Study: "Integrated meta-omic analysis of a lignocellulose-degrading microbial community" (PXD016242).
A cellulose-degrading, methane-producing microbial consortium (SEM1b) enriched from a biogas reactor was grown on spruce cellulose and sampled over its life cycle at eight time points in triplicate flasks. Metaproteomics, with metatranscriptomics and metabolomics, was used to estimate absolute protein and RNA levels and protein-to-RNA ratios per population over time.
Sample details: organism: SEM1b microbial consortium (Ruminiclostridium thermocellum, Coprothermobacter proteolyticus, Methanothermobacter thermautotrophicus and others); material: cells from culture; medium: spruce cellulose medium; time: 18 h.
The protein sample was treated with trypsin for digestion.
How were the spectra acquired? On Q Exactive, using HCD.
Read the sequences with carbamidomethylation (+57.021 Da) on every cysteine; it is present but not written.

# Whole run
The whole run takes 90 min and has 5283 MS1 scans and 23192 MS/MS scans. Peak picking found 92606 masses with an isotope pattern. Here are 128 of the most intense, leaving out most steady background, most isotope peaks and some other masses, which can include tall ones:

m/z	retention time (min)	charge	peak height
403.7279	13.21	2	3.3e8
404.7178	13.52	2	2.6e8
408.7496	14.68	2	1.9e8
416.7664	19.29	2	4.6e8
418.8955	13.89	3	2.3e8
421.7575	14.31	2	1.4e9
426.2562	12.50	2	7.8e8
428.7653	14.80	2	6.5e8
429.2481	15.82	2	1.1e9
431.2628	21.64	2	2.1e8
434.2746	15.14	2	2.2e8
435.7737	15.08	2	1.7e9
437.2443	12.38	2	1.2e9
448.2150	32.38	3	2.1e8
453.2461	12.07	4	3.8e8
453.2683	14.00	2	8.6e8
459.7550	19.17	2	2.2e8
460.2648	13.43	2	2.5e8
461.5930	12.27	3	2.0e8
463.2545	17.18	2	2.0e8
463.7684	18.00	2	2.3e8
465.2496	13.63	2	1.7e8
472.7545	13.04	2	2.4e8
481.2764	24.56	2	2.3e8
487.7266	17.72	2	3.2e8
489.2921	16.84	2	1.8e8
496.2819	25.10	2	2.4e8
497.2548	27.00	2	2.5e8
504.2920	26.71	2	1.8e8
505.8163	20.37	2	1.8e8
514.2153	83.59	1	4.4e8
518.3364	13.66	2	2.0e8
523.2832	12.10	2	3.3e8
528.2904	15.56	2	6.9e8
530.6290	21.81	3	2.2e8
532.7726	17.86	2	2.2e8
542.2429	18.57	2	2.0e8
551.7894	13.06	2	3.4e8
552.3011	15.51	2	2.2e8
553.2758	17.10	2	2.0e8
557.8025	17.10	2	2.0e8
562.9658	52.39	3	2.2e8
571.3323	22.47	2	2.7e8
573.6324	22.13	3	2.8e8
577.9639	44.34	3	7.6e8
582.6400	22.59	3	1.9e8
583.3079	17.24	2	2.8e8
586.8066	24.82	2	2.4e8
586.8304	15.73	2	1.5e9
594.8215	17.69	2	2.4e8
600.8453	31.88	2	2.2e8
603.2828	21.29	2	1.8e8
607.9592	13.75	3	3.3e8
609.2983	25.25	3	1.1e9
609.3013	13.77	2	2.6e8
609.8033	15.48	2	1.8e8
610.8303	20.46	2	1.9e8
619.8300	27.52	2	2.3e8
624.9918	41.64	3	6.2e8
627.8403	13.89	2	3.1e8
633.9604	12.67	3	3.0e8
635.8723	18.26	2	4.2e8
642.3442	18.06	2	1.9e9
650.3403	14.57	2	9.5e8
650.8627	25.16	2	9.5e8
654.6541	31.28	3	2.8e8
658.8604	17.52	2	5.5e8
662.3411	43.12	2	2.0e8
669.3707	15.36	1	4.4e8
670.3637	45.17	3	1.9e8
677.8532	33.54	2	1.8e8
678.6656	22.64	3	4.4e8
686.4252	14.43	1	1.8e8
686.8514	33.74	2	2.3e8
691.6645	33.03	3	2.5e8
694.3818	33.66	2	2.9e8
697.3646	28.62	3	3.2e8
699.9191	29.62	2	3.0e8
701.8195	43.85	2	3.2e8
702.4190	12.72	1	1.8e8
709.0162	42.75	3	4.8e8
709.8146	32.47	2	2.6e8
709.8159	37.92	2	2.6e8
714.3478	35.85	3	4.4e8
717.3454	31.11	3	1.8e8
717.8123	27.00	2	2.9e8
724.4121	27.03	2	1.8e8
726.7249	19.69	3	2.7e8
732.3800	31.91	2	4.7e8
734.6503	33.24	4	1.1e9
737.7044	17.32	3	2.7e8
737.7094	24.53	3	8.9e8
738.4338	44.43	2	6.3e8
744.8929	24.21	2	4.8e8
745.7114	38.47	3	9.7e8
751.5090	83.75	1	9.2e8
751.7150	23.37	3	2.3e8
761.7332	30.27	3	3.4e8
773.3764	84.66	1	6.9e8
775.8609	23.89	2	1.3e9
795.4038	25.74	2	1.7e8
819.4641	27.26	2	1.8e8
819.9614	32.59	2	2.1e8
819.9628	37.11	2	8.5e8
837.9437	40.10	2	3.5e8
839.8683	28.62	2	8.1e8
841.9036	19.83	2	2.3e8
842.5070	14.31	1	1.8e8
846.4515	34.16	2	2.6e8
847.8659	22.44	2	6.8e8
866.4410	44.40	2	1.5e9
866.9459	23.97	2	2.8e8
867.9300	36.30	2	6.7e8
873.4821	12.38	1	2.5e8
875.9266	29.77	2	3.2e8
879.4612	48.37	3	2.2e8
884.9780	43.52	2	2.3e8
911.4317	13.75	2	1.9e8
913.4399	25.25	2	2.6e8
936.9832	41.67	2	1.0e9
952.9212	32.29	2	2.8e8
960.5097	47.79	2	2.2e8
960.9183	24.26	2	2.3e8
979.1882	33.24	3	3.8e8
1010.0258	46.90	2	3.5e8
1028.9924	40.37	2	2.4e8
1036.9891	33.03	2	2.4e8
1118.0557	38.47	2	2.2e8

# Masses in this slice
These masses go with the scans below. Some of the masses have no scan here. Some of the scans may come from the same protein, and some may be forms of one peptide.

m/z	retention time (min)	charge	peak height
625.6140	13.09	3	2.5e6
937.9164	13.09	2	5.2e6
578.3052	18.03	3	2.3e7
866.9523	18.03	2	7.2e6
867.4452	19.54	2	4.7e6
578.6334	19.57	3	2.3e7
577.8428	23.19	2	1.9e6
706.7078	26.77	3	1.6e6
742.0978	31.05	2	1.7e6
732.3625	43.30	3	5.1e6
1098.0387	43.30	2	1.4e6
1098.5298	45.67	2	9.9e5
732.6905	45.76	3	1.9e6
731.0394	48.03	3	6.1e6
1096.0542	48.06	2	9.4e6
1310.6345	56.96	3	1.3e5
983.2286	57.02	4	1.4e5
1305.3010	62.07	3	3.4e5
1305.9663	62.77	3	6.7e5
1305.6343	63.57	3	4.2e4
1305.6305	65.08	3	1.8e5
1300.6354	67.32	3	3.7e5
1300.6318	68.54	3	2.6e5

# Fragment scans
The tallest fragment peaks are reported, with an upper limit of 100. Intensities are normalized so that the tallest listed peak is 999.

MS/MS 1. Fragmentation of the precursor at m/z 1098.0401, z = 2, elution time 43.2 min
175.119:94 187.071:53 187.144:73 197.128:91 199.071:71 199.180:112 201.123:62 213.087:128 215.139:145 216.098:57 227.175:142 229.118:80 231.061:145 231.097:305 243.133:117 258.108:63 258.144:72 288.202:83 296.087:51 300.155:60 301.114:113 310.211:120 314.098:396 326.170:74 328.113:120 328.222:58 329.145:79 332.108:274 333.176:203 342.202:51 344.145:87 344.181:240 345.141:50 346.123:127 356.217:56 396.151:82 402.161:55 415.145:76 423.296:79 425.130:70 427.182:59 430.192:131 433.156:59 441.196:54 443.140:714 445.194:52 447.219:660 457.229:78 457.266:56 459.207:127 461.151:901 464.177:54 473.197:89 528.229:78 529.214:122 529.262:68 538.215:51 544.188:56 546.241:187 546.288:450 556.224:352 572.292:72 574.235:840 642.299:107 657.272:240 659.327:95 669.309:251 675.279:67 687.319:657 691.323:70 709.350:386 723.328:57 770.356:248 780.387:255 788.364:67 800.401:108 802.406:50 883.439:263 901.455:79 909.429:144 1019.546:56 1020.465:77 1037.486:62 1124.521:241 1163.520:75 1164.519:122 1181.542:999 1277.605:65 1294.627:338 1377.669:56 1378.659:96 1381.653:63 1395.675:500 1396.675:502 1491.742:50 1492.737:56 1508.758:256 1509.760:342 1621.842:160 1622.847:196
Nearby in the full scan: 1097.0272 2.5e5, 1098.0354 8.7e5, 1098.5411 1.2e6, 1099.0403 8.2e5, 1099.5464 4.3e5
Sequences that fit:
* DDTEILLTIGSQEAYVNGEK (confident)
Protein: Copper amine oxidase-like domain-containing protein (Cthe_1912, A3DGQ2, Acetivibrio thermocellus)
Marked peaks: y3 (333.176) | y4 (447.219) | y5 (546.288) | y6 (709.350) | y7 (780.387) | y8 (909.429) | y9 (1037.486) | y10 (1124.521) | y11 (1181.542) | y12 (1294.627) | y13 (1395.675) | y14 (1508.758) | y15 (1621.842) | b2 (231.061) | b3 (332.108) | b4 (461.151) | b5 (574.235) | b6 (687.319) | b7 (800.401) | b8 (901.455) | y2-H2O (258.144) | y4-NH3 (430.192) | y5-NH3 (529.262) | y9-NH3 (1020.465) | y11-NH3 (1164.519) | y12-NH3 (1277.605) | y13-H2O (1377.669) | y13-NH3 (1378.659) | y14-NH3 (1491.742) | b3-H2O (314.098) | b4-H2O (443.140) | b5-H2O (556.224) | b6-H2O (669.309) | b8-H2O (883.439) | a4 (433.156) | a5 (546.241) | a6 (659.327) | int GE (187.071) | int LT-CO (187.144) | int LT-H2O (197.128) | int IL-CO (199.180) | int TE-H2O (213.087) | int LT (215.139) | int SQ (216.098) | int IL (227.175) | int TE (231.097) | int EI (243.133) | int QE (258.108) | int NGE (301.114) | int LLT-H2O (310.211) | int TEI-H2O (326.170) | int DTE-H2O (328.113) | int LLT (328.222) | int QEA (329.145) | int TEI (344.181) | int SQE (345.141) | int DTE (346.123) | int EIL (356.217) | int GSQE (402.161) | int TEIL (457.266) | int DTEI (459.207) | y13 isotope (1396.675) | y14-NH3 isotope (1492.737) | y14 isotope (1509.760) | y15 isotope (1622.847)

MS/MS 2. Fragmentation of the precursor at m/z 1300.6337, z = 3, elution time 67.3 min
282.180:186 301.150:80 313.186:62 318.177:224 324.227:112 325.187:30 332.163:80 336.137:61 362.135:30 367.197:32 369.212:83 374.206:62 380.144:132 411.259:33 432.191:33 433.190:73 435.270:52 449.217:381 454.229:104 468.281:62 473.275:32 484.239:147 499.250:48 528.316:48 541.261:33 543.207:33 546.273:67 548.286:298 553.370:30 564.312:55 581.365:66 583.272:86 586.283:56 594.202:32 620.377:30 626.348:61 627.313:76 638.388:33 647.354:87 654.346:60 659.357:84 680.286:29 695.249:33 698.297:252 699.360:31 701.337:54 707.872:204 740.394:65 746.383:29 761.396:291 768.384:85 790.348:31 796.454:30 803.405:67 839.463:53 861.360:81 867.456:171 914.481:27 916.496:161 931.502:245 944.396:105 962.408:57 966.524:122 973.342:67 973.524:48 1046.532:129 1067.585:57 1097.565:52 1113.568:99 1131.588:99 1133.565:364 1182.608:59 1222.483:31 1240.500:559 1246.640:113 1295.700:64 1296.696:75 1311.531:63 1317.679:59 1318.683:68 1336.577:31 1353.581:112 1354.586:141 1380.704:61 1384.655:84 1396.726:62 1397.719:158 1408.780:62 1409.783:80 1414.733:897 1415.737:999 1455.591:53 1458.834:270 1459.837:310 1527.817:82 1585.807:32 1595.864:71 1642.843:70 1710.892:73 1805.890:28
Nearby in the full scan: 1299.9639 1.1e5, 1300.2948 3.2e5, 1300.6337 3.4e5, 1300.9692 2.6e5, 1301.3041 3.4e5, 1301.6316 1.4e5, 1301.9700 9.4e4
Sequences that fit:
* GFMPILSGIGSAPGIGEEDYTYDIPALSDGINVVMNGK picked at isotope +2 (confident)
Protein: Copper amine oxidase-like domain-containing protein (Cthe_1912, A3DGQ2, Acetivibrio thermocellus)
Marked peaks: y3 (318.177) | y4 (449.217) | y5 (548.286) | y6 (647.354) | y7 (761.396) | y9 (931.502) | y10 (1046.532) | y11 (1133.565) | y12 (1246.640) | y13 (1317.679) | y14 (1414.733) | y14^2+ (707.872) | y15 (1527.817) | y16 (1642.843) | b3 (336.137) | b4 (433.190) | b5 (546.273) | b6 (659.357) | b7 (746.383) | b8 (803.405) | b9 (916.496) | b10 (973.524) | b12 (1131.588) | y3-NH3 (301.150) | y4-NH3 (432.191) | y9-NH3 (914.481) | y14-H2O (1396.726) | y14-NH3 (1397.719) | y14-NH3^2+ (699.360) | b12-H2O (1113.568) | int IPA (282.180) | int NVV (313.186) | int PIL (324.227) | int PGIG (325.187) | int DYT-H2O (362.135) | int PALS (369.212) | int DYT (380.144) | int PILS (411.259) | int PGIGE (454.229) | int PILSG (468.281) | int PALSD (484.239) | int PALSDG (541.261) | int DYTY (543.207) | int PILSGI (581.365) | int PGIGEE (583.272) | y13 isotope (1318.683) | y14 isotope (1415.737)

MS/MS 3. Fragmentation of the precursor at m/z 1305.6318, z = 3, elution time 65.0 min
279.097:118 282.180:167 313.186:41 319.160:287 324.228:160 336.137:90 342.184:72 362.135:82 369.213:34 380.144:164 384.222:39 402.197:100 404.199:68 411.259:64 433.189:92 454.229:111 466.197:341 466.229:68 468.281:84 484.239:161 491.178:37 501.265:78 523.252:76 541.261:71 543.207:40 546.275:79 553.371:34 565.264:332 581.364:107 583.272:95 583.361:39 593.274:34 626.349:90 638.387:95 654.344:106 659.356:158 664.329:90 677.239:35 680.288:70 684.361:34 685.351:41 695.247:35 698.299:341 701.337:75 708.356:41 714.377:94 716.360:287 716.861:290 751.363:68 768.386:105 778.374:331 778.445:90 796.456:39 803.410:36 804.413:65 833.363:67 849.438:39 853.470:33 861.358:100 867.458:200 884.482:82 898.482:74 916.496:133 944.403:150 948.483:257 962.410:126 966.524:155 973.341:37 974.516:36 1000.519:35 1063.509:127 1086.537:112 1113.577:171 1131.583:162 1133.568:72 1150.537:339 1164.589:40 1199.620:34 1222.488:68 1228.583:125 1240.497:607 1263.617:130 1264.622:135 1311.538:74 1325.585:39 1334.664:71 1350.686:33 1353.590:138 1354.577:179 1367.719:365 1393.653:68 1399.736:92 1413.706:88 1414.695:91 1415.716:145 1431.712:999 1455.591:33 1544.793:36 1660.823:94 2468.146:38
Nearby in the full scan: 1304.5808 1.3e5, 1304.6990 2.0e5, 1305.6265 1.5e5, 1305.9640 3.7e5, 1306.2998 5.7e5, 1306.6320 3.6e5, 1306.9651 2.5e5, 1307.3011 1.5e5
Sequences that fit:
* GFMPILSGIGSAPGIGEEDYTYDIPALSDGINVVM[+15.9949]N[+0.9840]GK (probable)
Protein: Copper amine oxidase-like domain-containing protein (Cthe_1912, A3DGQ2, Acetivibrio thermocellus)
Marked peaks: y3 (319.160) | y4 (466.197) | y5 (565.264) | y6 (664.329) | y7 (778.374) | y9 (948.483) | y10 (1063.509) | y11 (1150.537) | y12 (1263.617) | y13 (1334.664) | y14 (1431.712) | y14^2+ (716.360) | y15 (1544.793) | b3 (336.137) | b4 (433.189) | b5 (546.275) | b6 (659.356) | b8 (803.410) | b9 (916.496) | b12 (1131.583) | y4-CH4SO (402.197) | y5-CH4SO (501.265) | y7-CH4SO (714.377) | y9-CH4SO (884.482) | y9-NH3^2+ (466.229) | y10-H2O^2+ (523.252) | y11-CH4SO (1086.537) | y12-CH4SO (1199.620) | y14-CH4SO (1367.719) | y14-H2O (1413.706) | y14-NH3 (1414.695) | y14-CH4SO^2+ (684.361) | b9-H2O (898.482) | b12-H2O (1113.577) | int DY (279.097) | int IPA (282.180) | int NVV (313.186) | int PIL (324.228) | int MPI (342.184) | int VM[+15.9949]N[+0.9840] (362.135) | int PALS (369.213) | int DYT (380.144) | int GINV (384.222) | int PILS (411.259) | int PGIGE (454.229) | int PILSG (468.281) | int PALSD (484.239) | int PALSDG (541.261) | int DYTY (543.207) | int PILSGI (581.364) | int PGIGEE (583.272) | y14^2+ isotope (716.861) | y12 isotope (1264.622)

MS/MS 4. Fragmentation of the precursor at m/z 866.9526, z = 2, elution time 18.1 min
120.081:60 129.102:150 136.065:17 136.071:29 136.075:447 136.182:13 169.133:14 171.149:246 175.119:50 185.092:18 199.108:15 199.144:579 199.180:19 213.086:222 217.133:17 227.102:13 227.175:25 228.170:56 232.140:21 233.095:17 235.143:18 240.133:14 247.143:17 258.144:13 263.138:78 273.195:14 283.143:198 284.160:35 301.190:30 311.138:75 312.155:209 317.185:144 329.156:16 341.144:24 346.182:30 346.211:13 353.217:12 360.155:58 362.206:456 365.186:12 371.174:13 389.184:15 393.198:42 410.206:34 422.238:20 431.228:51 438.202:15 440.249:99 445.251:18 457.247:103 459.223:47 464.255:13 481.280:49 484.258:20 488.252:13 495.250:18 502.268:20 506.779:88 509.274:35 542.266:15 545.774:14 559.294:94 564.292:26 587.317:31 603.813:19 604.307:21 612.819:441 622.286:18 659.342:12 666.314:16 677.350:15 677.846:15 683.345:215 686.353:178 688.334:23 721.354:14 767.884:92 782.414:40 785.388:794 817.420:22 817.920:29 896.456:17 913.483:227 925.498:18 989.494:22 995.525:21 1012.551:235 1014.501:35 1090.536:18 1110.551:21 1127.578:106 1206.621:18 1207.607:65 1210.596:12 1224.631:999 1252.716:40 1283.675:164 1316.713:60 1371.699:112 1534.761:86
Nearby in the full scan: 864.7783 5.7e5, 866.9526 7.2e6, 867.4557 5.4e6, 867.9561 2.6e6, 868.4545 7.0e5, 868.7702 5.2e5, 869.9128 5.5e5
Sequences that fit:
* VVYFPDVKPENVNGR (confident)
Protein: Copper amine oxidase-like domain-containing protein (Cthe_1912, A3DGQ2, Acetivibrio thermocellus)
Marked peaks: y1 (175.119) | y2 (232.140) | y3 (346.182) | y4 (445.251) | y5 (559.294) | y6 (688.334) | y7 (785.388) | y7^2+ (393.198) | y8 (913.483) | y8^2+ (457.247) | y9 (1012.551) | y9^2+ (506.779) | y10 (1127.578) | y10^2+ (564.292) | y11 (1224.631) | y11^2+ (612.819) | y12 (1371.699) | y12^2+ (686.353) | y13 (1534.761) | y13^2+ (767.884) | y14^2+ (817.420) | b2 (199.144) | b3 (362.206) | b4 (509.274) | b6 (721.354) | y3-NH3 (329.156) | y5-NH3 (542.266) | y8-NH3 (896.456) | y9-NH3 (995.525) | y10-NH3 (1110.551) | y11-H2O (1206.621) | y11-NH3 (1207.607) | y11-H2O^2+ (603.813) | y11-NH3^2+ (604.307) | y12-H2O^2+ (677.350) | y12-NH3^2+ (677.846) | a2 (171.149) | a4 (481.280) | int PD-CO (185.092) | int PE-CO (199.108) | int PD (213.086) | int PE (227.102) | int VK (228.170) | int VY-CO (235.143) | int VY (263.138) | int YF-CO (283.143) | int YF (311.138) | int PDV (312.155) | int PEN (341.144) | int FPD (360.155) | int VYF (410.206) | int PDVK (440.249) | int FPDV (459.223) | imm. F (120.081) | imm. Y (136.075) | y14^2+ isotope (817.920)

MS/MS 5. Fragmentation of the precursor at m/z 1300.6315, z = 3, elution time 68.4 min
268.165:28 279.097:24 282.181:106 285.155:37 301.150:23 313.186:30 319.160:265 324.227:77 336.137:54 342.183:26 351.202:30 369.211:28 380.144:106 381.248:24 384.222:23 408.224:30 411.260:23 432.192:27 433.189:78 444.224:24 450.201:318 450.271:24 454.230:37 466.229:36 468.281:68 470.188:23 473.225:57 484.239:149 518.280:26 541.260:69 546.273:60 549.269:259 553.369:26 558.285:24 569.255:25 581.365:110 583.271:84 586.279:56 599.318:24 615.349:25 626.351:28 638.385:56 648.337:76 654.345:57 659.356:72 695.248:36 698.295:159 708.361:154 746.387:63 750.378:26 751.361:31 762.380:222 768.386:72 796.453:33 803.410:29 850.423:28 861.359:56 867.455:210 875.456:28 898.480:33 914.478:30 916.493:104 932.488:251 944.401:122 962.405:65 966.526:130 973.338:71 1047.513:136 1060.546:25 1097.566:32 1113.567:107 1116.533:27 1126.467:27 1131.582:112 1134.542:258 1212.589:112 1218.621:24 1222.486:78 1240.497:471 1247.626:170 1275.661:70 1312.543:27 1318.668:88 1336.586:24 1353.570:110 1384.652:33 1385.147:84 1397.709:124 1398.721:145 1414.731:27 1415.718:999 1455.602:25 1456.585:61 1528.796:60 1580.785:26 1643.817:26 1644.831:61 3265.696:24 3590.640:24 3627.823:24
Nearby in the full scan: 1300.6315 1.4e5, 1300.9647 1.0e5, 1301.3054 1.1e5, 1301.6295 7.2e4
Sequences that fit:
* GFMPILSGIGSAPGIGEEDYTYDIPALSDGINVVMN[+0.9840]GK picked at isotope +1 (probable)
Protein: Copper amine oxidase-like domain-containing protein (Cthe_1912, A3DGQ2, Acetivibrio thermocellus)
Marked peaks: y3 (319.160) | y4 (450.201) | y5 (549.269) | y6 (648.337) | y7 (762.380) | y8 (875.456) | y9 (932.488) | y10 (1047.513) | y11 (1134.542) | y12 (1247.626) | y13 (1318.668) | y14 (1415.718) | y14^2+ (708.361) | y15 (1528.796) | y16 (1643.817) | y26^2+ (1384.652) | b3 (336.137) | b4 (433.189) | b5 (546.273) | b6 (659.356) | b7 (746.387) | b8 (803.410) | b9 (916.493) | b11 (1060.546) | b12 (1131.582) | y3-H2O (301.150) | y4-H2O (432.192) | y11-H2O (1116.533) | y14-H2O (1397.709) | b9-H2O (898.480) | b12-H2O (1113.567) | a5 (518.280) | int PGI (268.165) | int DY (279.097) | int IPA (282.181) | int GIN (285.155) | int NVV (313.186) | int PIL (324.227) | int MPI (342.183) | int PALS (369.211) | int DYT (380.144) | int GINV (384.222) | int PILS (411.260) | int NVVM (444.224) | int PGIGE (454.230) | int PILSG (468.281) | int PALSD (484.239) | int PALSDG (541.260) | int PILSGI (581.365) | int PGIGEE (583.271) | y26^2+ isotope (1385.147) | y14-H2O isotope (1398.721) | y16 isotope (1644.831)

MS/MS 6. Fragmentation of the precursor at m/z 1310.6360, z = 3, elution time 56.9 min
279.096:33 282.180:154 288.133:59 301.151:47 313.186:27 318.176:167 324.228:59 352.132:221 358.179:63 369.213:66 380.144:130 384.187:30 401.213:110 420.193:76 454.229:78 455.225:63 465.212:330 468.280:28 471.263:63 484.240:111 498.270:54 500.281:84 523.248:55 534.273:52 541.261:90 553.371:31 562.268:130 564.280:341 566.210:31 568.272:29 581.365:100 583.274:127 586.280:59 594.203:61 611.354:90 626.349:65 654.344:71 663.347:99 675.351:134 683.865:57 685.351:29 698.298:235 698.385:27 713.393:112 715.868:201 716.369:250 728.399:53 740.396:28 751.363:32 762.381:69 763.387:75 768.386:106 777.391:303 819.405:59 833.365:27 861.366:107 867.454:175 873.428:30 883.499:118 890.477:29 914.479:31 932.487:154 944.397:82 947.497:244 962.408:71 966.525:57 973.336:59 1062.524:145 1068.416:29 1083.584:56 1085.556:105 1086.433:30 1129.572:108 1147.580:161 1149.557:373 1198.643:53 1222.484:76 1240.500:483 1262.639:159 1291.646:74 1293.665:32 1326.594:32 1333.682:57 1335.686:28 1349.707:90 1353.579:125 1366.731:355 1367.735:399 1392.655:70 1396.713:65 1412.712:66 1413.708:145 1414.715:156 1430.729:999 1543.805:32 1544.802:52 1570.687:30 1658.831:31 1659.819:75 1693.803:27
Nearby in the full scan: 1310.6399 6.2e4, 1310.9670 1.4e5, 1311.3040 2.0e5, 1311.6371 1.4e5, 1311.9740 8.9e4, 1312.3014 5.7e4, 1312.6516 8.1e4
Sequences that fit:
* GFM[+15.9949]PILSGIGSAPGIGEEDYTYDIPALSDGINVVM[+15.9949]NGK (confident)
Protein: Copper amine oxidase-like domain-containing protein (Cthe_1912, A3DGQ2, Acetivibrio thermocellus)
Marked peaks: y3 (318.176) | y4 (465.212) | y5 (564.280) | y6 (663.347) | y7 (777.391) | y8 (890.477) | y9 (947.497) | y10 (1062.524) | y11 (1149.557) | y12 (1262.639) | y13 (1333.682) | y14 (1430.729) | y14^2+ (715.868) | y15 (1543.805) | y16 (1658.831) | b3 (352.132) | b5 (562.268) | b6 (675.351) | b7 (762.381) | b8 (819.405) | b9 (932.487) | b12 (1147.580) | y3-NH3 (301.151) | y4-CH4SO (401.213) | y5-CH4SO (500.281) | y7-CH4SO (713.393) | y9-CH4SO (883.499) | y10-NH3^2+ (523.248) | y11-CH4SO (1085.556) | y12-CH4SO (1198.643) | y14-CH4SO (1366.731) | y14-H2O (1412.712) | y14-NH3 (1413.708) | y14-CH4SO^2+ (683.865) | b3-CH4SO (288.133) | b5-CH4SO (498.270) | b6-CH4SO (611.354) | b7-CH4SO (698.385) | b9-H2O (914.479) | b12-CH4SO (1083.584) | b12-H2O (1129.572) | a5 (534.273) | int DY (279.096) | int IPA (282.180) | int NVV (313.186) | int PIL (324.228) | int M[+15.9949]PI (358.179) | int PALS (369.213) | int DYT (380.144) | int PGIGE (454.229) | int PILSG (468.280) | int M[+15.9949]PIL (471.263) | int PALSD (484.240) | int PALSDG (541.261) | int PILSGI (581.365) | int PGIGEE (583.274) | y14^2+ isotope (716.369) | y14-CH4SO isotope (1367.735) | y14-NH3 isotope (1414.715) | y15 isotope (1544.802)

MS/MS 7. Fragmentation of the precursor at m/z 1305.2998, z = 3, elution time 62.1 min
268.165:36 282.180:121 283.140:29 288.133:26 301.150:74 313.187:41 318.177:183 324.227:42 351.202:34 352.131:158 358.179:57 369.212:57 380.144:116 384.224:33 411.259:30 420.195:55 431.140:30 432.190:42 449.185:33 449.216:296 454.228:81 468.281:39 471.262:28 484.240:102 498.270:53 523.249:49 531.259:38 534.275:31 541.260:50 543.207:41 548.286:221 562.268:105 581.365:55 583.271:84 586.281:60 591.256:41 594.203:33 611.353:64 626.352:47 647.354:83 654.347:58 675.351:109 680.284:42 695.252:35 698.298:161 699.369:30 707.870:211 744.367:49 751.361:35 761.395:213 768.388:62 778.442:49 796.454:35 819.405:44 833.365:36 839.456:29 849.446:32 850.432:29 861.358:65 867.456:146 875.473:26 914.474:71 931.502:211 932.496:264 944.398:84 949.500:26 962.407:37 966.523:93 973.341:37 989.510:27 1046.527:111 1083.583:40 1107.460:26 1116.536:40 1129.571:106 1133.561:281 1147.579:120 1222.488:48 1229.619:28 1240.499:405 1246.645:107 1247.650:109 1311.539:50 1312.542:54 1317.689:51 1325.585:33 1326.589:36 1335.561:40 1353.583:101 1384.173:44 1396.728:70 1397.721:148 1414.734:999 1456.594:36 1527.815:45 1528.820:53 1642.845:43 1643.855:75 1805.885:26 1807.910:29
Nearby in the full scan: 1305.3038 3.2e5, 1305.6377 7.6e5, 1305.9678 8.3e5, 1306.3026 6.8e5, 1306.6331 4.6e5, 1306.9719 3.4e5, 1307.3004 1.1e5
Against scan 6, the neutral mass is about 16.01 Da lighter. Shared peaks include scan 6's b3, b5, b6, b8, b9, b12 and y3. Moved by the same mass: scan 6's y5 to 548.286, y6 to 647.354, y7 to 761.395, y9 to 931.502, y10 to 1046.527.
Sequences that fit:
* GFM[+15.9949]PILSGIGSAPGIGEEDYTYDIPALSDGINVVMNGK (confident)
Protein: Copper amine oxidase-like domain-containing protein (Cthe_1912, A3DGQ2, Acetivibrio thermocellus)
Marked peaks: y3 (318.177) | y4 (449.216) | y5 (548.286) | y6 (647.354) | y7 (761.395) | y9 (931.502) | y10 (1046.527) | y11 (1133.561) | y12 (1246.645) | y13 (1317.689) | y14^2+ (707.870) | y15 (1527.815) | y16 (1642.845) | b3 (352.131) | b4 (449.185) | b5 (562.268) | b6 (675.351) | b8 (819.405) | b9 (932.496) | b10 (989.510) | b12 (1147.579) | b15 (1414.734) | y3-NH3 (301.150) | y4-NH3 (432.190) | y5-NH3 (531.259) | y11-NH3 (1116.536) | y12-NH3 (1229.619) | b3-CH4SO (288.133) | b5-CH4SO (498.270) | b6-CH4SO (611.353) | b7-H2O (744.367) | b9-H2O (914.474) | b12-CH4SO (1083.583) | b12-H2O (1129.571) | b15-H2O (1396.728) | a5 (534.275) | int PGI (268.165) | int IPA (282.180) | int NVV (313.187) | int PIL (324.227) | int M[+15.9949]PI (358.179) | int PALS (369.212) | int DYT (380.144) | int GINV (384.224) | int PILS (411.259) | int GEED (431.140) | int PGIGE (454.228) | int PILSG (468.281) | int M[+15.9949]PIL (471.262) | int PALSD (484.240) | int PALSDG (541.260) | int DYTY (543.207) | int PILSGI (581.365) | int PGIGEE (583.271) | y12 isotope (1247.650) | y15 isotope (1528.820) | y16 isotope (1643.855)

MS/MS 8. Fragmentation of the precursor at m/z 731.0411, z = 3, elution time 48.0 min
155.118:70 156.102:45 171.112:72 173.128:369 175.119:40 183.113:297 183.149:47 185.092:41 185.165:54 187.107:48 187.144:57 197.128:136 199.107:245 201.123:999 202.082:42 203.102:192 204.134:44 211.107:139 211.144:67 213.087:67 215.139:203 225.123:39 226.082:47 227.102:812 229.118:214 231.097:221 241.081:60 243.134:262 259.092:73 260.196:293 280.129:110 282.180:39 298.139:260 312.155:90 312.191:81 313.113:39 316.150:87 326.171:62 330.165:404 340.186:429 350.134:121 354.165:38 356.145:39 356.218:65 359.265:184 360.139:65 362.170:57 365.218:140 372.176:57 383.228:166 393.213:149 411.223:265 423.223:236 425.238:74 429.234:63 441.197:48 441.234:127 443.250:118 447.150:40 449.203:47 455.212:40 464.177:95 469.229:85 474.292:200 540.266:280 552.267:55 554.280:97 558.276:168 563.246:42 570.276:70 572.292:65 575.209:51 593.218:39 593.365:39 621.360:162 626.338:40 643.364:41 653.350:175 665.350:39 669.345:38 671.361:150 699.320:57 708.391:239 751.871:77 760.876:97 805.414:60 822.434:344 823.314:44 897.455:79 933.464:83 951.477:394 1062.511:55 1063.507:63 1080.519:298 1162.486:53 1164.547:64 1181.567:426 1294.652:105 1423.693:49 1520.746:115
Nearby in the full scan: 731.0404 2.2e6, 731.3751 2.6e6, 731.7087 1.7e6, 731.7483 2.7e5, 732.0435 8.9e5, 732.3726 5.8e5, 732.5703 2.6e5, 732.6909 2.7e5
Sequences that fit:
* EVSIELPEITEENSFDVLK (confident)
Protein: Copper amine oxidase-like domain-containing protein (Cthe_1912, A3DGQ2, Acetivibrio thermocellus)
Marked peaks: y2 (260.196) | y3 (359.265) | y4 (474.292) | y5 (621.360) | y6 (708.391) | y7 (822.434) | y8 (951.477) | y9 (1080.519) | y10 (1181.567) | y11 (1294.652) | y12 (1423.693) | y13 (1520.746) | y13^2+ (760.876) | b2 (229.118) | b3 (316.150) | b4 (429.234) | b5 (558.276) | b6 (671.361) | b8 (897.455) | y7-NH3 (805.414) | y8-H2O (933.464) | y9-H2O (1062.511) | y10-NH3 (1164.547) | y13-H2O^2+ (751.871) | b2-H2O (211.107) | b3-H2O (298.139) | b4-H2O (411.223) | b5-H2O (540.266) | b6-H2O (653.350) | a2 (201.123) | a6 (643.364) | int LP-CO (183.149) | int VS (187.107) | int IT-CO (187.144) | int IT-H2O (197.128) | int PE-CO (199.107) | int NS (202.082) | int TE-CO (203.102) | int LP (211.144) | int TE-H2O (213.087) | int IT (215.139) | int IE-H2O (225.123) | int PE (227.102) | int TE (231.097) | int EE-H2O (241.081) | int IE (243.134) | int EE (259.092) | int SIE-H2O (312.155) | int SIE (330.165) | int ELP (340.186) | int SFD (350.134) | int IEL (356.218) | int TEE (360.139) | int FDV (362.170) | int PEIT (441.234) | int SIEL (443.250) | int SFDV (449.203) | int NSFD (464.177) | int ELPE (469.229) | int PEITE (570.276) | int PEITEE (699.320) | y9-H2O isotope (1063.507)

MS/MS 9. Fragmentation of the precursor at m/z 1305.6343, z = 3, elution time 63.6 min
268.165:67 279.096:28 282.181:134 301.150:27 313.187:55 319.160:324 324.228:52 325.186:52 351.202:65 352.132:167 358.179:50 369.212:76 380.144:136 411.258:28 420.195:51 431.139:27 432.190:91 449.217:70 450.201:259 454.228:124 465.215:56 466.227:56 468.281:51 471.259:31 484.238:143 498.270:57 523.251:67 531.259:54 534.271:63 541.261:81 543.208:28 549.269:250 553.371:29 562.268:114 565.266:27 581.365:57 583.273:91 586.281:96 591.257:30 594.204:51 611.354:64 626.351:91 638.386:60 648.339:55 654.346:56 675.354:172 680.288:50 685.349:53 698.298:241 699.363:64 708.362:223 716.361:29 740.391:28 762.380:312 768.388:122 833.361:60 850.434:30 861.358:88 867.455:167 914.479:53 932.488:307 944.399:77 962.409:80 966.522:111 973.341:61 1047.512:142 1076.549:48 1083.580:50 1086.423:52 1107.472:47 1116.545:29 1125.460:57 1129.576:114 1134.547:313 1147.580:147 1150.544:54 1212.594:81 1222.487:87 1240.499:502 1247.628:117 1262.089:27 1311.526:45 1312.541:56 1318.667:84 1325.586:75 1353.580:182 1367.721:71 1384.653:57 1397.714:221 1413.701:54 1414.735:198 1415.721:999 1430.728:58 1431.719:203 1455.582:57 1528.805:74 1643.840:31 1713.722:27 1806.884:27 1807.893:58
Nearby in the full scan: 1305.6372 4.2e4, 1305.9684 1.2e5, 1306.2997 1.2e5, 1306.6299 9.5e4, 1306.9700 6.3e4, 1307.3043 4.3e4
Compared with scan 7, this peptide measures about 1.00 Da heavier. The peaks in common include scan 7's b3, b5, b6, b9, b12 and b15. Shifted by that mass, divided by the ion's charge: scan 7's y10 to 1047.512, y11 to 1134.547, y12 to 1247.628, y13 to 1318.667, y14^2+ to 708.362.
Sequences that fit:
* GFM[+15.9949]PILSGIGSAPGIGEEDYTYDIPALSDGINVVMN[+0.9840]GK (probable)
Protein: Copper amine oxidase-like domain-containing protein (Cthe_1912, A3DGQ2, Acetivibrio thermocellus)
Marked peaks: y3 (319.160) | y4 (450.201) | y5 (549.269) | y6 (648.339) | y10 (1047.512) | y11 (1134.547) | y12 (1247.628) | y13 (1318.667) | y14 (1415.721) | y14^2+ (708.362) | y15 (1528.805) | y16 (1643.840) | y17 (1806.884) | y26^2+ (1384.653) | b3 (352.132) | b5 (562.268) | b6 (675.354) | b7 (762.380) | b9 (932.488) | b11 (1076.549) | b12 (1147.580) | b15 (1414.735) | y3-H2O (301.150) | y4-H2O (432.190) | y11-H2O (1116.545) | y14-H2O (1397.714) | y14-H2O^2+ (699.363) | b5-CH4SO (498.270) | b6-CH4SO (611.354) | b9-H2O (914.479) | b12-CH4SO (1083.580) | b12-H2O (1129.576) | a5 (534.271) | int PGI (268.165) | int DY (279.096) | int IPA (282.181) | int NVV (313.187) | int PIL (324.228) | int PGIG (325.186) | int M[+15.9949]PI (358.179) | int PALS (369.212) | int DYT (380.144) | int PILS (411.258) | int GEED (431.139) | int PGIGE (454.228) | int PILSG (468.281) | int M[+15.9949]PIL (471.259) | int PALSD (484.238) | int PALSDG (541.261) | int DYTY (543.208) | int PILSGI (581.365) | int PGIGEE (583.273)

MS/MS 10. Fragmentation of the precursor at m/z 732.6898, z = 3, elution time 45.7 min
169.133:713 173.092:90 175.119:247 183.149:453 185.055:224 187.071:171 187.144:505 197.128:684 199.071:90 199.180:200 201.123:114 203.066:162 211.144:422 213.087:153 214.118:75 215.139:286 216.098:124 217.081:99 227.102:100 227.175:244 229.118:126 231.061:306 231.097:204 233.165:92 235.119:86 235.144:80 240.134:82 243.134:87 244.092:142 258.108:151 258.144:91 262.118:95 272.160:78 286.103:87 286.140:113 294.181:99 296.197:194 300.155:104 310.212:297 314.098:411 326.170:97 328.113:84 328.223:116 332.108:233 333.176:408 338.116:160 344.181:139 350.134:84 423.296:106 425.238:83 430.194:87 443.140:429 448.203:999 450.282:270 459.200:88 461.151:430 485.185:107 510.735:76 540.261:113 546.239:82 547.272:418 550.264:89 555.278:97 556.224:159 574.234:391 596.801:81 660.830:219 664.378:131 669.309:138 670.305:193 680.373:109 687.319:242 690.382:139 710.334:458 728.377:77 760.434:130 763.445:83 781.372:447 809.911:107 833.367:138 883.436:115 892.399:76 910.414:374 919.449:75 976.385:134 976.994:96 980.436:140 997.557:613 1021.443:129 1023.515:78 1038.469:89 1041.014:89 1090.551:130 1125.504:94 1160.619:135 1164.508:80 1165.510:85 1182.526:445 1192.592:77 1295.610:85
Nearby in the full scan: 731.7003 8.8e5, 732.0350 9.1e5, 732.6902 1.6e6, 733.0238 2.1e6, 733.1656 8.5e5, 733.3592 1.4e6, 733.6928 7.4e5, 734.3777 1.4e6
Relative to scan 1, the neutral mass is about 0.98 Da heavier. The peaks in common include scan 1's b2, b3, b4, b5, b6 and y3. Shifted by that mass: that scan's y4 to 448.203, y5 to 547.272, y6 to 710.334, y7 to 781.372, y8 to 910.414.
Sequences that fit:
* DDTEILLTIGSQEAYVN[+0.9840]GEK (confident)
Protein: Copper amine oxidase-like domain-containing protein (Cthe_1912, A3DGQ2, Acetivibrio thermocellus)
Marked peaks: y3 (333.176) | y4 (448.203) | y5 (547.272) | y6 (710.334) | y7 (781.372) | y8 (910.414) | y9 (1038.469) | y10 (1125.504) | y11 (1182.526) | y12 (1295.610) | y19^2+ (1041.014) | b2 (231.061) | b3 (332.108) | b4 (461.151) | b5 (574.234) | b6 (687.319) | y2-H2O (258.144) | y4-H2O (430.194) | y8-H2O (892.399) | y9-NH3 (1021.443) | y9-H2O^2+ (510.735) | y11-H2O (1164.508) | b3-H2O (314.098) | b4-H2O (443.140) | b5-H2O (556.224) | b6-H2O (669.309) | b8-H2O (883.436) | a2 (203.066) | a5 (546.239) | int TIG (272.160) | int LLT-H2O (310.212) | int TEI-H2O (326.170) | int LLT (328.223) | int TEI (344.181) | y11-H2O isotope (1165.510)

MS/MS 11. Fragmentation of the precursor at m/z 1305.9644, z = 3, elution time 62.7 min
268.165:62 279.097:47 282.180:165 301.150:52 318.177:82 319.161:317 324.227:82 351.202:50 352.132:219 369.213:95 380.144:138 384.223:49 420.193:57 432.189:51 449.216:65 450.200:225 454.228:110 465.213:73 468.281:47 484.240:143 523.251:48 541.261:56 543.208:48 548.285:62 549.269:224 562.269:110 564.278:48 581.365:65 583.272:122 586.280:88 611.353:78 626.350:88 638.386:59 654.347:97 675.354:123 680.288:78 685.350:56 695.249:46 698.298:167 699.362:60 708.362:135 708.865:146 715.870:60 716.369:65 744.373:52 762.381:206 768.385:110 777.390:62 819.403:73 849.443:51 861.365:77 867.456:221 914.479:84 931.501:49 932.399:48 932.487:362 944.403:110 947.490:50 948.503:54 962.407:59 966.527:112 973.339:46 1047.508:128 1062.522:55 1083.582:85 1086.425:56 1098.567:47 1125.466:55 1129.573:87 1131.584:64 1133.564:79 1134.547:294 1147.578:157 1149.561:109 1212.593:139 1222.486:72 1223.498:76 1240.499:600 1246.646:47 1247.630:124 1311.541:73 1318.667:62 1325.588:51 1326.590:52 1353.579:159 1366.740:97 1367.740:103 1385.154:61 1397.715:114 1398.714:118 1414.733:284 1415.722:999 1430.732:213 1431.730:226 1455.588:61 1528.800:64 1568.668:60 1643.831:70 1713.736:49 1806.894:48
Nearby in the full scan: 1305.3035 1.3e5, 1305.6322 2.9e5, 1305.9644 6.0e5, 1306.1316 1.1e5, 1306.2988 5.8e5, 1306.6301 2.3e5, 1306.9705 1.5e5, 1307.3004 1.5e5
Sequences that fit:
* GFM[+15.9949]PILSGIGSAPGIGEEDYTYDIPALSDGINVVMN[+0.9840]GK picked at isotope +1 (probable)
Protein: Copper amine oxidase-like domain-containing protein (Cthe_1912, A3DGQ2, Acetivibrio thermocellus)
Marked peaks: y3 (319.161) | y4 (450.200) | y5 (549.269) | y10 (1047.508) | y11 (1134.547) | y12 (1247.630) | y13 (1318.667) | y14 (1415.722) | y14^2+ (708.362) | y15 (1528.800) | y16 (1643.831) | y17 (1806.894) | b3 (352.132) | b5 (562.269) | b6 (675.354) | b7 (762.381) | b8 (819.403) | b9 (932.487) | b12 (1147.578) | b15 (1414.733) | y3-H2O (301.150) | y4-H2O (432.189) | y14-H2O (1397.715) | y14-H2O^2+ (699.362) | b6-CH4SO (611.353) | b7-H2O (744.373) | b9-H2O (914.479) | b12-CH4SO (1083.582) | b12-H2O (1129.573) | int PGI (268.165) | int DY (279.097) | int IPA (282.180) | int PIL (324.227) | int PALS (369.213) | int DYT (380.144) | int GINV (384.223) | int PGIGE (454.228) | int PILSG (468.281) | int PALSD (484.240) | int PALSDG (541.261) | int DYTY (543.208) | int PILSGI (581.365) | int PGIGEE (583.272) | y14^2+ isotope (708.865) | y14-H2O isotope (1398.714)

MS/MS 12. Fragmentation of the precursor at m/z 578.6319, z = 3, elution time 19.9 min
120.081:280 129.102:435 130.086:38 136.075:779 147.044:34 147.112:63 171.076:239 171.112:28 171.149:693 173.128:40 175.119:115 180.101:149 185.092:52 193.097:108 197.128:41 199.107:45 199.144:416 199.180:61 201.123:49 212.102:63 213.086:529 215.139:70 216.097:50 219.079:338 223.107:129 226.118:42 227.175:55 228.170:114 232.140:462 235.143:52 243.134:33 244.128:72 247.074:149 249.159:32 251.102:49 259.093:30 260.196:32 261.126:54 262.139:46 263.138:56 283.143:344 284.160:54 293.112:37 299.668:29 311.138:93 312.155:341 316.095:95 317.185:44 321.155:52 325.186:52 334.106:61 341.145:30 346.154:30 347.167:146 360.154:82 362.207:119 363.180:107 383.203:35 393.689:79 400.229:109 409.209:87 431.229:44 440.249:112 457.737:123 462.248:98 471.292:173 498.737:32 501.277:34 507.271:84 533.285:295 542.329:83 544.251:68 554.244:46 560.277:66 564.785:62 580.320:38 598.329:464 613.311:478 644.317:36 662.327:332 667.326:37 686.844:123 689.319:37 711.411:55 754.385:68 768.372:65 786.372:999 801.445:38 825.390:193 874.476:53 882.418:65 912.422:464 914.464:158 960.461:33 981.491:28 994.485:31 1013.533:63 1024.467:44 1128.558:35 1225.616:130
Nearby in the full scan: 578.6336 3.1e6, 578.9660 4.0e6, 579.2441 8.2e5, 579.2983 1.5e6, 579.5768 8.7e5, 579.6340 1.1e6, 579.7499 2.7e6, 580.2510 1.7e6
Against scan 4, the neutral mass is about 0.98 Da heavier. The peaks in common include that scan's b2, b3, y1 and y2. Shifted by that mass, divided by the ion's charge: that scan's y3 to 347.167, y5 to 560.277, y6 to 689.319, y7 to 786.372, y7^2+ to 393.689.
Sequences that fit:
* VVYFPDVKPENVN[+0.9840]GR (confident)
Protein: Copper amine oxidase-like domain-containing protein (Cthe_1912, A3DGQ2, Acetivibrio thermocellus)
Marked peaks: y1 (175.119) | y2 (232.140) | y3 (347.167) | y5 (560.277) | y6 (689.319) | y7 (786.372) | y7^2+ (393.689) | y8 (914.464) | y8^2+ (457.737) | y9 (1013.533) | y9^2+ (507.271) | y10 (1128.558) | y10^2+ (564.785) | y11 (1225.616) | y11^2+ (613.311) | y12^2+ (686.844) | y13^2+ (768.372) | b2 (199.144) | b3 (362.207) | a2 (171.149) | int PD-CO (185.092) | int PD (213.086) | int VK (228.170) | int VY-CO (235.143) | int VY (263.138) | int YF-CO (283.143) | int YF (311.138) | int PDV (312.155) | int PEN (341.145) | int FPD (360.154) | int PDVK (440.249) | imm. F (120.081) | imm. Y (136.075)

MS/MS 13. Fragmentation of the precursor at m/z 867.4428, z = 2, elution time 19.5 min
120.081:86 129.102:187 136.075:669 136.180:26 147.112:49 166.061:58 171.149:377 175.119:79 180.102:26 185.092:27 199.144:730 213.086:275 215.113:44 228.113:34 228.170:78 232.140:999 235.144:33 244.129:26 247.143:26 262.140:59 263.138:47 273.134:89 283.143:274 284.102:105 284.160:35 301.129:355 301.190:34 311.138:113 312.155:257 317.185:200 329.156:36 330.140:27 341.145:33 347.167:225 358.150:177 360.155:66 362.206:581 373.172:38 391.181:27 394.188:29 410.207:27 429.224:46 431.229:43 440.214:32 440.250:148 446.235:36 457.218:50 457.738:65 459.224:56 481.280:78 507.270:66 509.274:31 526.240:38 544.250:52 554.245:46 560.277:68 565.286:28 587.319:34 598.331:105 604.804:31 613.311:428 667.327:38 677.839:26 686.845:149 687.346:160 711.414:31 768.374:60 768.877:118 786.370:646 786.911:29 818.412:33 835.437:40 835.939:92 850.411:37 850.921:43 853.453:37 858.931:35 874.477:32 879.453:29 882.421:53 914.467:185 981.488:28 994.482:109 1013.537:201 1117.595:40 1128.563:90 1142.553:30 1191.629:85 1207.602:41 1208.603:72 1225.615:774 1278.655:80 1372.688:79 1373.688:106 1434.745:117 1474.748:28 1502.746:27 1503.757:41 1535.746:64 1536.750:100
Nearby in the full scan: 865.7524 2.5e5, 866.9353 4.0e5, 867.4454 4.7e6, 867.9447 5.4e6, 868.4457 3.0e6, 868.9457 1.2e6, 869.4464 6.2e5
The same neutral mass as scan 12, at another charge and at about the same time. Shared peaks include scan 12's y8^2+, y9, y9^2+, y10, y11, y11^2+, y12^2+ and y13^2+.
Sequences that fit:
* VVYFPDVKPENVN[+0.9840]GR (confident)
Protein: Copper amine oxidase-like domain-containing protein (Cthe_1912, A3DGQ2, Acetivibrio thermocellus)
Marked peaks: y1 (175.119) | y2 (232.140) | y3 (347.167) | y4 (446.235) | y5 (560.277) | y7 (786.370) | y8 (914.467) | y8^2+ (457.738) | y9 (1013.537) | y9^2+ (507.270) | y10 (1128.563) | y11 (1225.615) | y11^2+ (613.311) | y12 (1372.688) | y12^2+ (686.845) | y13 (1535.746) | y13^2+ (768.374) | b2 (199.144) | b3 (362.206) | b4 (509.274) | b13 (1502.746) | y2-NH3 (215.113) | y3-H2O (329.156) | y3-NH3 (330.140) | y11-H2O (1207.602) | y11-NH3^2+ (604.804) | y12-H2O^2+ (677.839) | a2 (171.149) | a4 (481.280) | a13 (1474.748) | prec-NH3^2+ (858.931) | int PD-CO (185.092) | int PD (213.086) | int VK (228.170) | int VY-CO (235.144) | int VY (263.138) | int YF-CO (283.143) | int YF (311.138) | int PDV (312.155) | int PEN (341.145) | int FPD (360.155) | int VYF (410.207) | int PENV (440.214) | int PDVK (440.250) | int FPDV (459.224) | imm. F (120.081) | imm. Y (136.075) | y12^2+ isotope (687.346) | y12 isotope (1373.688) | b13 isotope (1503.757) | y13 isotope (1536.750)

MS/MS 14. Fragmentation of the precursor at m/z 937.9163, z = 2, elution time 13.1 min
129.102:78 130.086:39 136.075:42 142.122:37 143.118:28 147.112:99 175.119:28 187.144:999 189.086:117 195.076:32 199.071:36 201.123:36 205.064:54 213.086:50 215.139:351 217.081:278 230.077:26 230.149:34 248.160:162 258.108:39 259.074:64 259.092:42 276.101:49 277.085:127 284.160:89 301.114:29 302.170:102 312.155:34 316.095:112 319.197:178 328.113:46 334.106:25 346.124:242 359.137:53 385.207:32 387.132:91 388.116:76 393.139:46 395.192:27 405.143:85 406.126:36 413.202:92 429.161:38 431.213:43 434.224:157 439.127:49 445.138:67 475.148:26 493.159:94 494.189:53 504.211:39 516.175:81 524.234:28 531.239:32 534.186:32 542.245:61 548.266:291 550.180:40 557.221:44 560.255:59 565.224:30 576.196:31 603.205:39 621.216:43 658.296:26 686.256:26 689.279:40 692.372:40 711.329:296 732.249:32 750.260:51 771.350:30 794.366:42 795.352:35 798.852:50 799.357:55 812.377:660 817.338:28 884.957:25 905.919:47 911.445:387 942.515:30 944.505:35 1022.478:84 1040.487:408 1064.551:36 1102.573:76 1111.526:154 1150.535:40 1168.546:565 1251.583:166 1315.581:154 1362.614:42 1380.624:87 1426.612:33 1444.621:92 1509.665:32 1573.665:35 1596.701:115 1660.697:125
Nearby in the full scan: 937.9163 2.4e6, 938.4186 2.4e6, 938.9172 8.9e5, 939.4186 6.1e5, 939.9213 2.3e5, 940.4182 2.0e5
Sequences that fit:
* TISEEM[+15.9949]GAEVTYNDATK (confident)
Protein: Copper amine oxidase-like domain-containing protein (Cthe_1912, A3DGQ2, Acetivibrio thermocellus)
Marked peaks: y1 (147.112) | y2 (248.160) | y3 (319.197) | y4 (434.224) | y5 (548.266) | y6 (711.329) | y7 (812.377) | y8 (911.445) | y9 (1040.487) | y10 (1111.526) | y11 (1168.546) | y12 (1315.581) | y12^2+ (658.296) | y13 (1444.621) | y14 (1573.665) | y15 (1660.697) | b2 (215.139) | b3 (302.170) | b4 (431.213) | b5 (560.255) | y1-H2O (129.102) | y1-NH3 (130.086) | y2-H2O (230.149) | y5-NH3 (531.239) | y7-H2O (794.366) | y7-NH3 (795.352) | y9-H2O (1022.478) | y11-H2O (1150.535) | y12-CH4SO (1251.583) | y13-CH4SO (1380.624) | y13-H2O (1426.612) | y14-CH4SO (1509.665) | y15-CH4SO (1596.701) | b3-H2O (284.160) | b4-H2O (413.202) | b5-H2O (542.245) | b6-H2O (689.279) | b8-CH4SO (771.350) | b8-H2O (817.338) | a2 (187.144) | prec-CH4SO^2+ (905.919) | int SE-CO (189.086) | int SE-H2O (199.071) | int IS (201.123) | int M[+15.9949]G (205.064) | int SE (217.081) | int ND (230.077) | int GAE (258.108) | int EM[+15.9949]-H2O (259.074) | int EE (259.092) | int M[+15.9949]GA (276.101) | int EM[+15.9949] (277.085) | int NDA (301.114) | int EM[+15.9949]G-H2O (316.095) | int SEE-H2O (328.113) | int EM[+15.9949]G (334.106) | int SEE (346.124) | int EEM[+15.9949]-H2O (388.116) | int YND (393.139) | int EM[+15.9949]GA (405.143) | int EEM[+15.9949] (406.126) | int SEEM[+15.9949] (493.159) | int TYND (494.189) | imm. Y (136.075)

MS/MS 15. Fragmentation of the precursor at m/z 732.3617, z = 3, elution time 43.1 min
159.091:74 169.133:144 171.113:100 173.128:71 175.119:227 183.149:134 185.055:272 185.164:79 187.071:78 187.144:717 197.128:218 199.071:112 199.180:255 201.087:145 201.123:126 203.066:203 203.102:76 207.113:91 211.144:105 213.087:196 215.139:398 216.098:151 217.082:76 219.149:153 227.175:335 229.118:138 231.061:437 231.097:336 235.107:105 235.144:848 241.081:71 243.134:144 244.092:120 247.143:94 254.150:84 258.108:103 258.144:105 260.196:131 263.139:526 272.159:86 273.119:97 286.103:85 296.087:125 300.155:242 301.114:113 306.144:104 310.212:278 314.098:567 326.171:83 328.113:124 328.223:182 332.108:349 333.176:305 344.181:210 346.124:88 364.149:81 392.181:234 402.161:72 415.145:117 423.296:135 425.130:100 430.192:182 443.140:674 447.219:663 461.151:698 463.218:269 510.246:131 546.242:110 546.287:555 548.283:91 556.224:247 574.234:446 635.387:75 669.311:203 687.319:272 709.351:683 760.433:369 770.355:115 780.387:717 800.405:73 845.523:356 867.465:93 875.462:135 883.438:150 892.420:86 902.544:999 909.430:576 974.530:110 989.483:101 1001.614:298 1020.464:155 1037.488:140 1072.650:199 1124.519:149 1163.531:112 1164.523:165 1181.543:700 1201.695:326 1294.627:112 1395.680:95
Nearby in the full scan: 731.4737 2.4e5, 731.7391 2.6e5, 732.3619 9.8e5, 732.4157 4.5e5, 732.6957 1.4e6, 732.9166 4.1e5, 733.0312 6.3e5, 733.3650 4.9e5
Same neutral mass as scan 1, in a different charge state and at about the same time. Shared peaks include scan 1's y6, y7, y8, y9, y10, y11, y12 and y13.
Sequences that fit:
* DDTEILLTIGSQEAYVNGEK (confident)
Protein: Copper amine oxidase-like domain-containing protein (Cthe_1912, A3DGQ2, Acetivibrio thermocellus)
Marked peaks: y3 (333.176) | y4 (447.219) | y5 (546.287) | y6 (709.351) | y7 (780.387) | y8 (909.430) | y9 (1037.488) | y10 (1124.519) | y11 (1181.543) | y12 (1294.627) | y13 (1395.680) | b2 (231.061) | b3 (332.108) | b4 (461.151) | b5 (574.234) | b6 (687.319) | b7 (800.405) | y2-H2O (258.144) | y4-NH3 (430.192) | y9-NH3 (1020.464) | y9-H2O^2+ (510.246) | y11-H2O (1163.531) | y11-NH3 (1164.523) | b3-H2O (314.098) | b4-H2O (443.140) | b5-H2O (556.224) | b6-H2O (669.311) | b8-H2O (883.438) | a2 (203.066) | a5 (546.242) | int IG (171.113) | int GE (187.071) | int LT-CO (187.144) | int LT-H2O (197.128) | int DT-H2O (199.071) | int IL-CO (199.180) | int EA (201.087) | int TE-CO (203.102) | int AY-CO (207.113) | int TE-H2O (213.087) | int LT (215.139) | int SQ (216.098) | int DT (217.082) | int IL (227.175) | int TE (231.097) | int AY (235.107) | int EI (243.134) | int TIG-H2O (254.150) | int QE (258.108) | int TIG (272.159) | int GSQ (273.119) | int NGE (301.114) | int LLT-H2O (310.212) | int TEI-H2O (326.171) | int DTE-H2O (328.113) | int LLT (328.223) | int TEI (344.181) | int DTE (346.124) | int EAY (364.149) | int GSQE (402.161)
Likely also present: YVEAVGPLAYIIR, charge 2, m/z 732.41; its peaks: y1 (175.119) | b2 (263.139) | b3 (392.181) | b4 (463.218) | y5 (635.387) | y7 (845.523) | y8 (902.544) | y9 (1001.614) | y10 (1072.650) | y11 (1201.695)

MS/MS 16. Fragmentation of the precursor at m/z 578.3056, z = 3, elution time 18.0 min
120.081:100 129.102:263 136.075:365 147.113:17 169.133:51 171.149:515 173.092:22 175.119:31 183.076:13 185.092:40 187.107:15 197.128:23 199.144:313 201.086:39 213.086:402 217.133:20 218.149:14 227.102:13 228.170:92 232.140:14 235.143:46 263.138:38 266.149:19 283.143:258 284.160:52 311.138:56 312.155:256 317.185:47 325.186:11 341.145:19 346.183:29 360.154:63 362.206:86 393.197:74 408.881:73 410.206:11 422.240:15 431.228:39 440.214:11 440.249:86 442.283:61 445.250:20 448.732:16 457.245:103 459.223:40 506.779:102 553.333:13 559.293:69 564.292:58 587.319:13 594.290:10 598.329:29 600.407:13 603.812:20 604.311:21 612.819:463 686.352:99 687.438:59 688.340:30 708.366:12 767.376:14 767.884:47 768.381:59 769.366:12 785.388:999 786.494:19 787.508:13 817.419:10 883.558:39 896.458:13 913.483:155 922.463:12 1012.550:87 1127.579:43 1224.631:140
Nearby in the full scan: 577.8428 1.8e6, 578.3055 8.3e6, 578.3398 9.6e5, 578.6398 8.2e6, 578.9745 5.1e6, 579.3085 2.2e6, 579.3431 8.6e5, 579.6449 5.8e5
Same neutral mass as scan 4, in a different charge state and at about the same time. Recurring here: scan 4's y9^2+, y10, y10^2+, y11, y11^2+, y12^2+, y13^2+ and y14^2+.
Sequences that fit:
* VVYFPDVKPENVNGR (confident)
Protein: Copper amine oxidase-like domain-containing protein (Cthe_1912, A3DGQ2, Acetivibrio thermocellus)
Marked peaks: y1 (175.119) | y2 (232.140) | y3 (346.183) | y4 (445.250) | y5 (559.293) | y6 (688.340) | y7 (785.388) | y7^2+ (393.197) | y8 (913.483) | y8^2+ (457.245) | y9 (1012.550) | y9^2+ (506.779) | y10 (1127.579) | y10^2+ (564.292) | y11 (1224.631) | y11^2+ (612.819) | y12^2+ (686.352) | y13^2+ (767.884) | y14^2+ (817.419) | b2 (199.144) | b3 (362.206) | y7-H2O (767.376) | y8-NH3 (896.458) | y8-NH3^2+ (448.732) | y11-H2O^2+ (603.812) | y11-NH3^2+ (604.311) | a2 (171.149) | int PD-CO (185.092) | int PD (213.086) | int PE (227.102) | int VK (228.170) | int VY-CO (235.143) | int VY (263.138) | int YF-CO (283.143) | int YF (311.138) | int PDV (312.155) | int PEN (341.145) | int FPD (360.154) | int VYF (410.206) | int PENV (440.214) | int PDVK (440.249) | int FPDV (459.223) | imm. F (120.081) | imm. Y (136.075) | y13^2+ isotope (768.381)

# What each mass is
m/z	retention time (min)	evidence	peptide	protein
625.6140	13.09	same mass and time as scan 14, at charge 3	TISEEM[+15.9949]GAEVTYNDATK	Copper amine oxidase-like domain-containing protein (A3DGQ2)
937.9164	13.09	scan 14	TISEEM[+15.9949]GAEVTYNDATK	Copper amine oxidase-like domain-containing protein (A3DGQ2)
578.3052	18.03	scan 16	VVYFPDVKPENVNGR	Copper amine oxidase-like domain-containing protein (A3DGQ2)
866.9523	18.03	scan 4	VVYFPDVKPENVNGR	Copper amine oxidase-like domain-containing protein (A3DGQ2)
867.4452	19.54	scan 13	VVYFPDVKPENVN[+0.9840]GR	Copper amine oxidase-like domain-containing protein (A3DGQ2)
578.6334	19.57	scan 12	VVYFPDVKPENVN[+0.9840]GR	Copper amine oxidase-like domain-containing protein (A3DGQ2)
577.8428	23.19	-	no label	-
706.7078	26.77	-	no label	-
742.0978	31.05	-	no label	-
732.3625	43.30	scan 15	DDTEILLTIGSQEAYVNGEK	Copper amine oxidase-like domain-containing protein (A3DGQ2)
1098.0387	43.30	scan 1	DDTEILLTIGSQEAYVNGEK	Copper amine oxidase-like domain-containing protein (A3DGQ2)
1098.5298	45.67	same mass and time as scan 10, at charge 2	DDTEILLTIGSQEAYVN[+0.9840]GEK	Copper amine oxidase-like domain-containing protein (A3DGQ2)
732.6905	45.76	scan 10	DDTEILLTIGSQEAYVN[+0.9840]GEK	Copper amine oxidase-like domain-containing protein (A3DGQ2)
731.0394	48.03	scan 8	EVSIELPEITEENSFDVLK	Copper amine oxidase-like domain-containing protein (A3DGQ2)
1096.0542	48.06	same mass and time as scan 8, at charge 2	EVSIELPEITEENSFDVLK	Copper amine oxidase-like domain-containing protein (A3DGQ2)
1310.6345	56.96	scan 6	GFM[+15.9949]PILSGIGSAPGIGEEDYTYDIPALSDGINVVM[+15.9949]NGK	Copper amine oxidase-like domain-containing protein (A3DGQ2)
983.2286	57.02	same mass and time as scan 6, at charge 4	GFM[+15.9949]PILSGIGSAPGIGEEDYTYDIPALSDGINVVM[+15.9949]NGK	Copper amine oxidase-like domain-containing protein (A3DGQ2)
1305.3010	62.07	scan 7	GFM[+15.9949]PILSGIGSAPGIGEEDYTYDIPALSDGINVVMNGK	Copper amine oxidase-like domain-containing protein (A3DGQ2)
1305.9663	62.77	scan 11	GFM[+15.9949]PILSGIGSAPGIGEEDYTYDIPALSDGINVVMN[+0.9840]GK picked at isotope +1	Copper amine oxidase-like domain-containing protein (A3DGQ2)
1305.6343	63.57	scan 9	GFM[+15.9949]PILSGIGSAPGIGEEDYTYDIPALSDGINVVMN[+0.9840]GK	Copper amine oxidase-like domain-containing protein (A3DGQ2)
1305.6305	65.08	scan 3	GFMPILSGIGSAPGIGEEDYTYDIPALSDGINVVM[+15.9949]N[+0.9840]GK	Copper amine oxidase-like domain-containing protein (A3DGQ2)
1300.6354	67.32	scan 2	GFMPILSGIGSAPGIGEEDYTYDIPALSDGINVVMNGK picked at isotope +2	Copper amine oxidase-like domain-containing protein (A3DGQ2)
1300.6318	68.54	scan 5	GFMPILSGIGSAPGIGEEDYTYDIPALSDGINVVMN[+0.9840]GK picked at isotope +1	Copper amine oxidase-like domain-containing protein (A3DGQ2)

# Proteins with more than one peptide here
- Scans 1, 2, 3, 4, 5, 6, 7, 8, 9, 10, 11, 12, 13, 14, 15 and 16: 5 peptides of Copper amine oxidase-like domain-containing protein (Cthe_1912, A3DGQ2, Acetivibrio thermocellus). These scans cover residues 373-444, 451-467 and 474-493 of its 535 residues.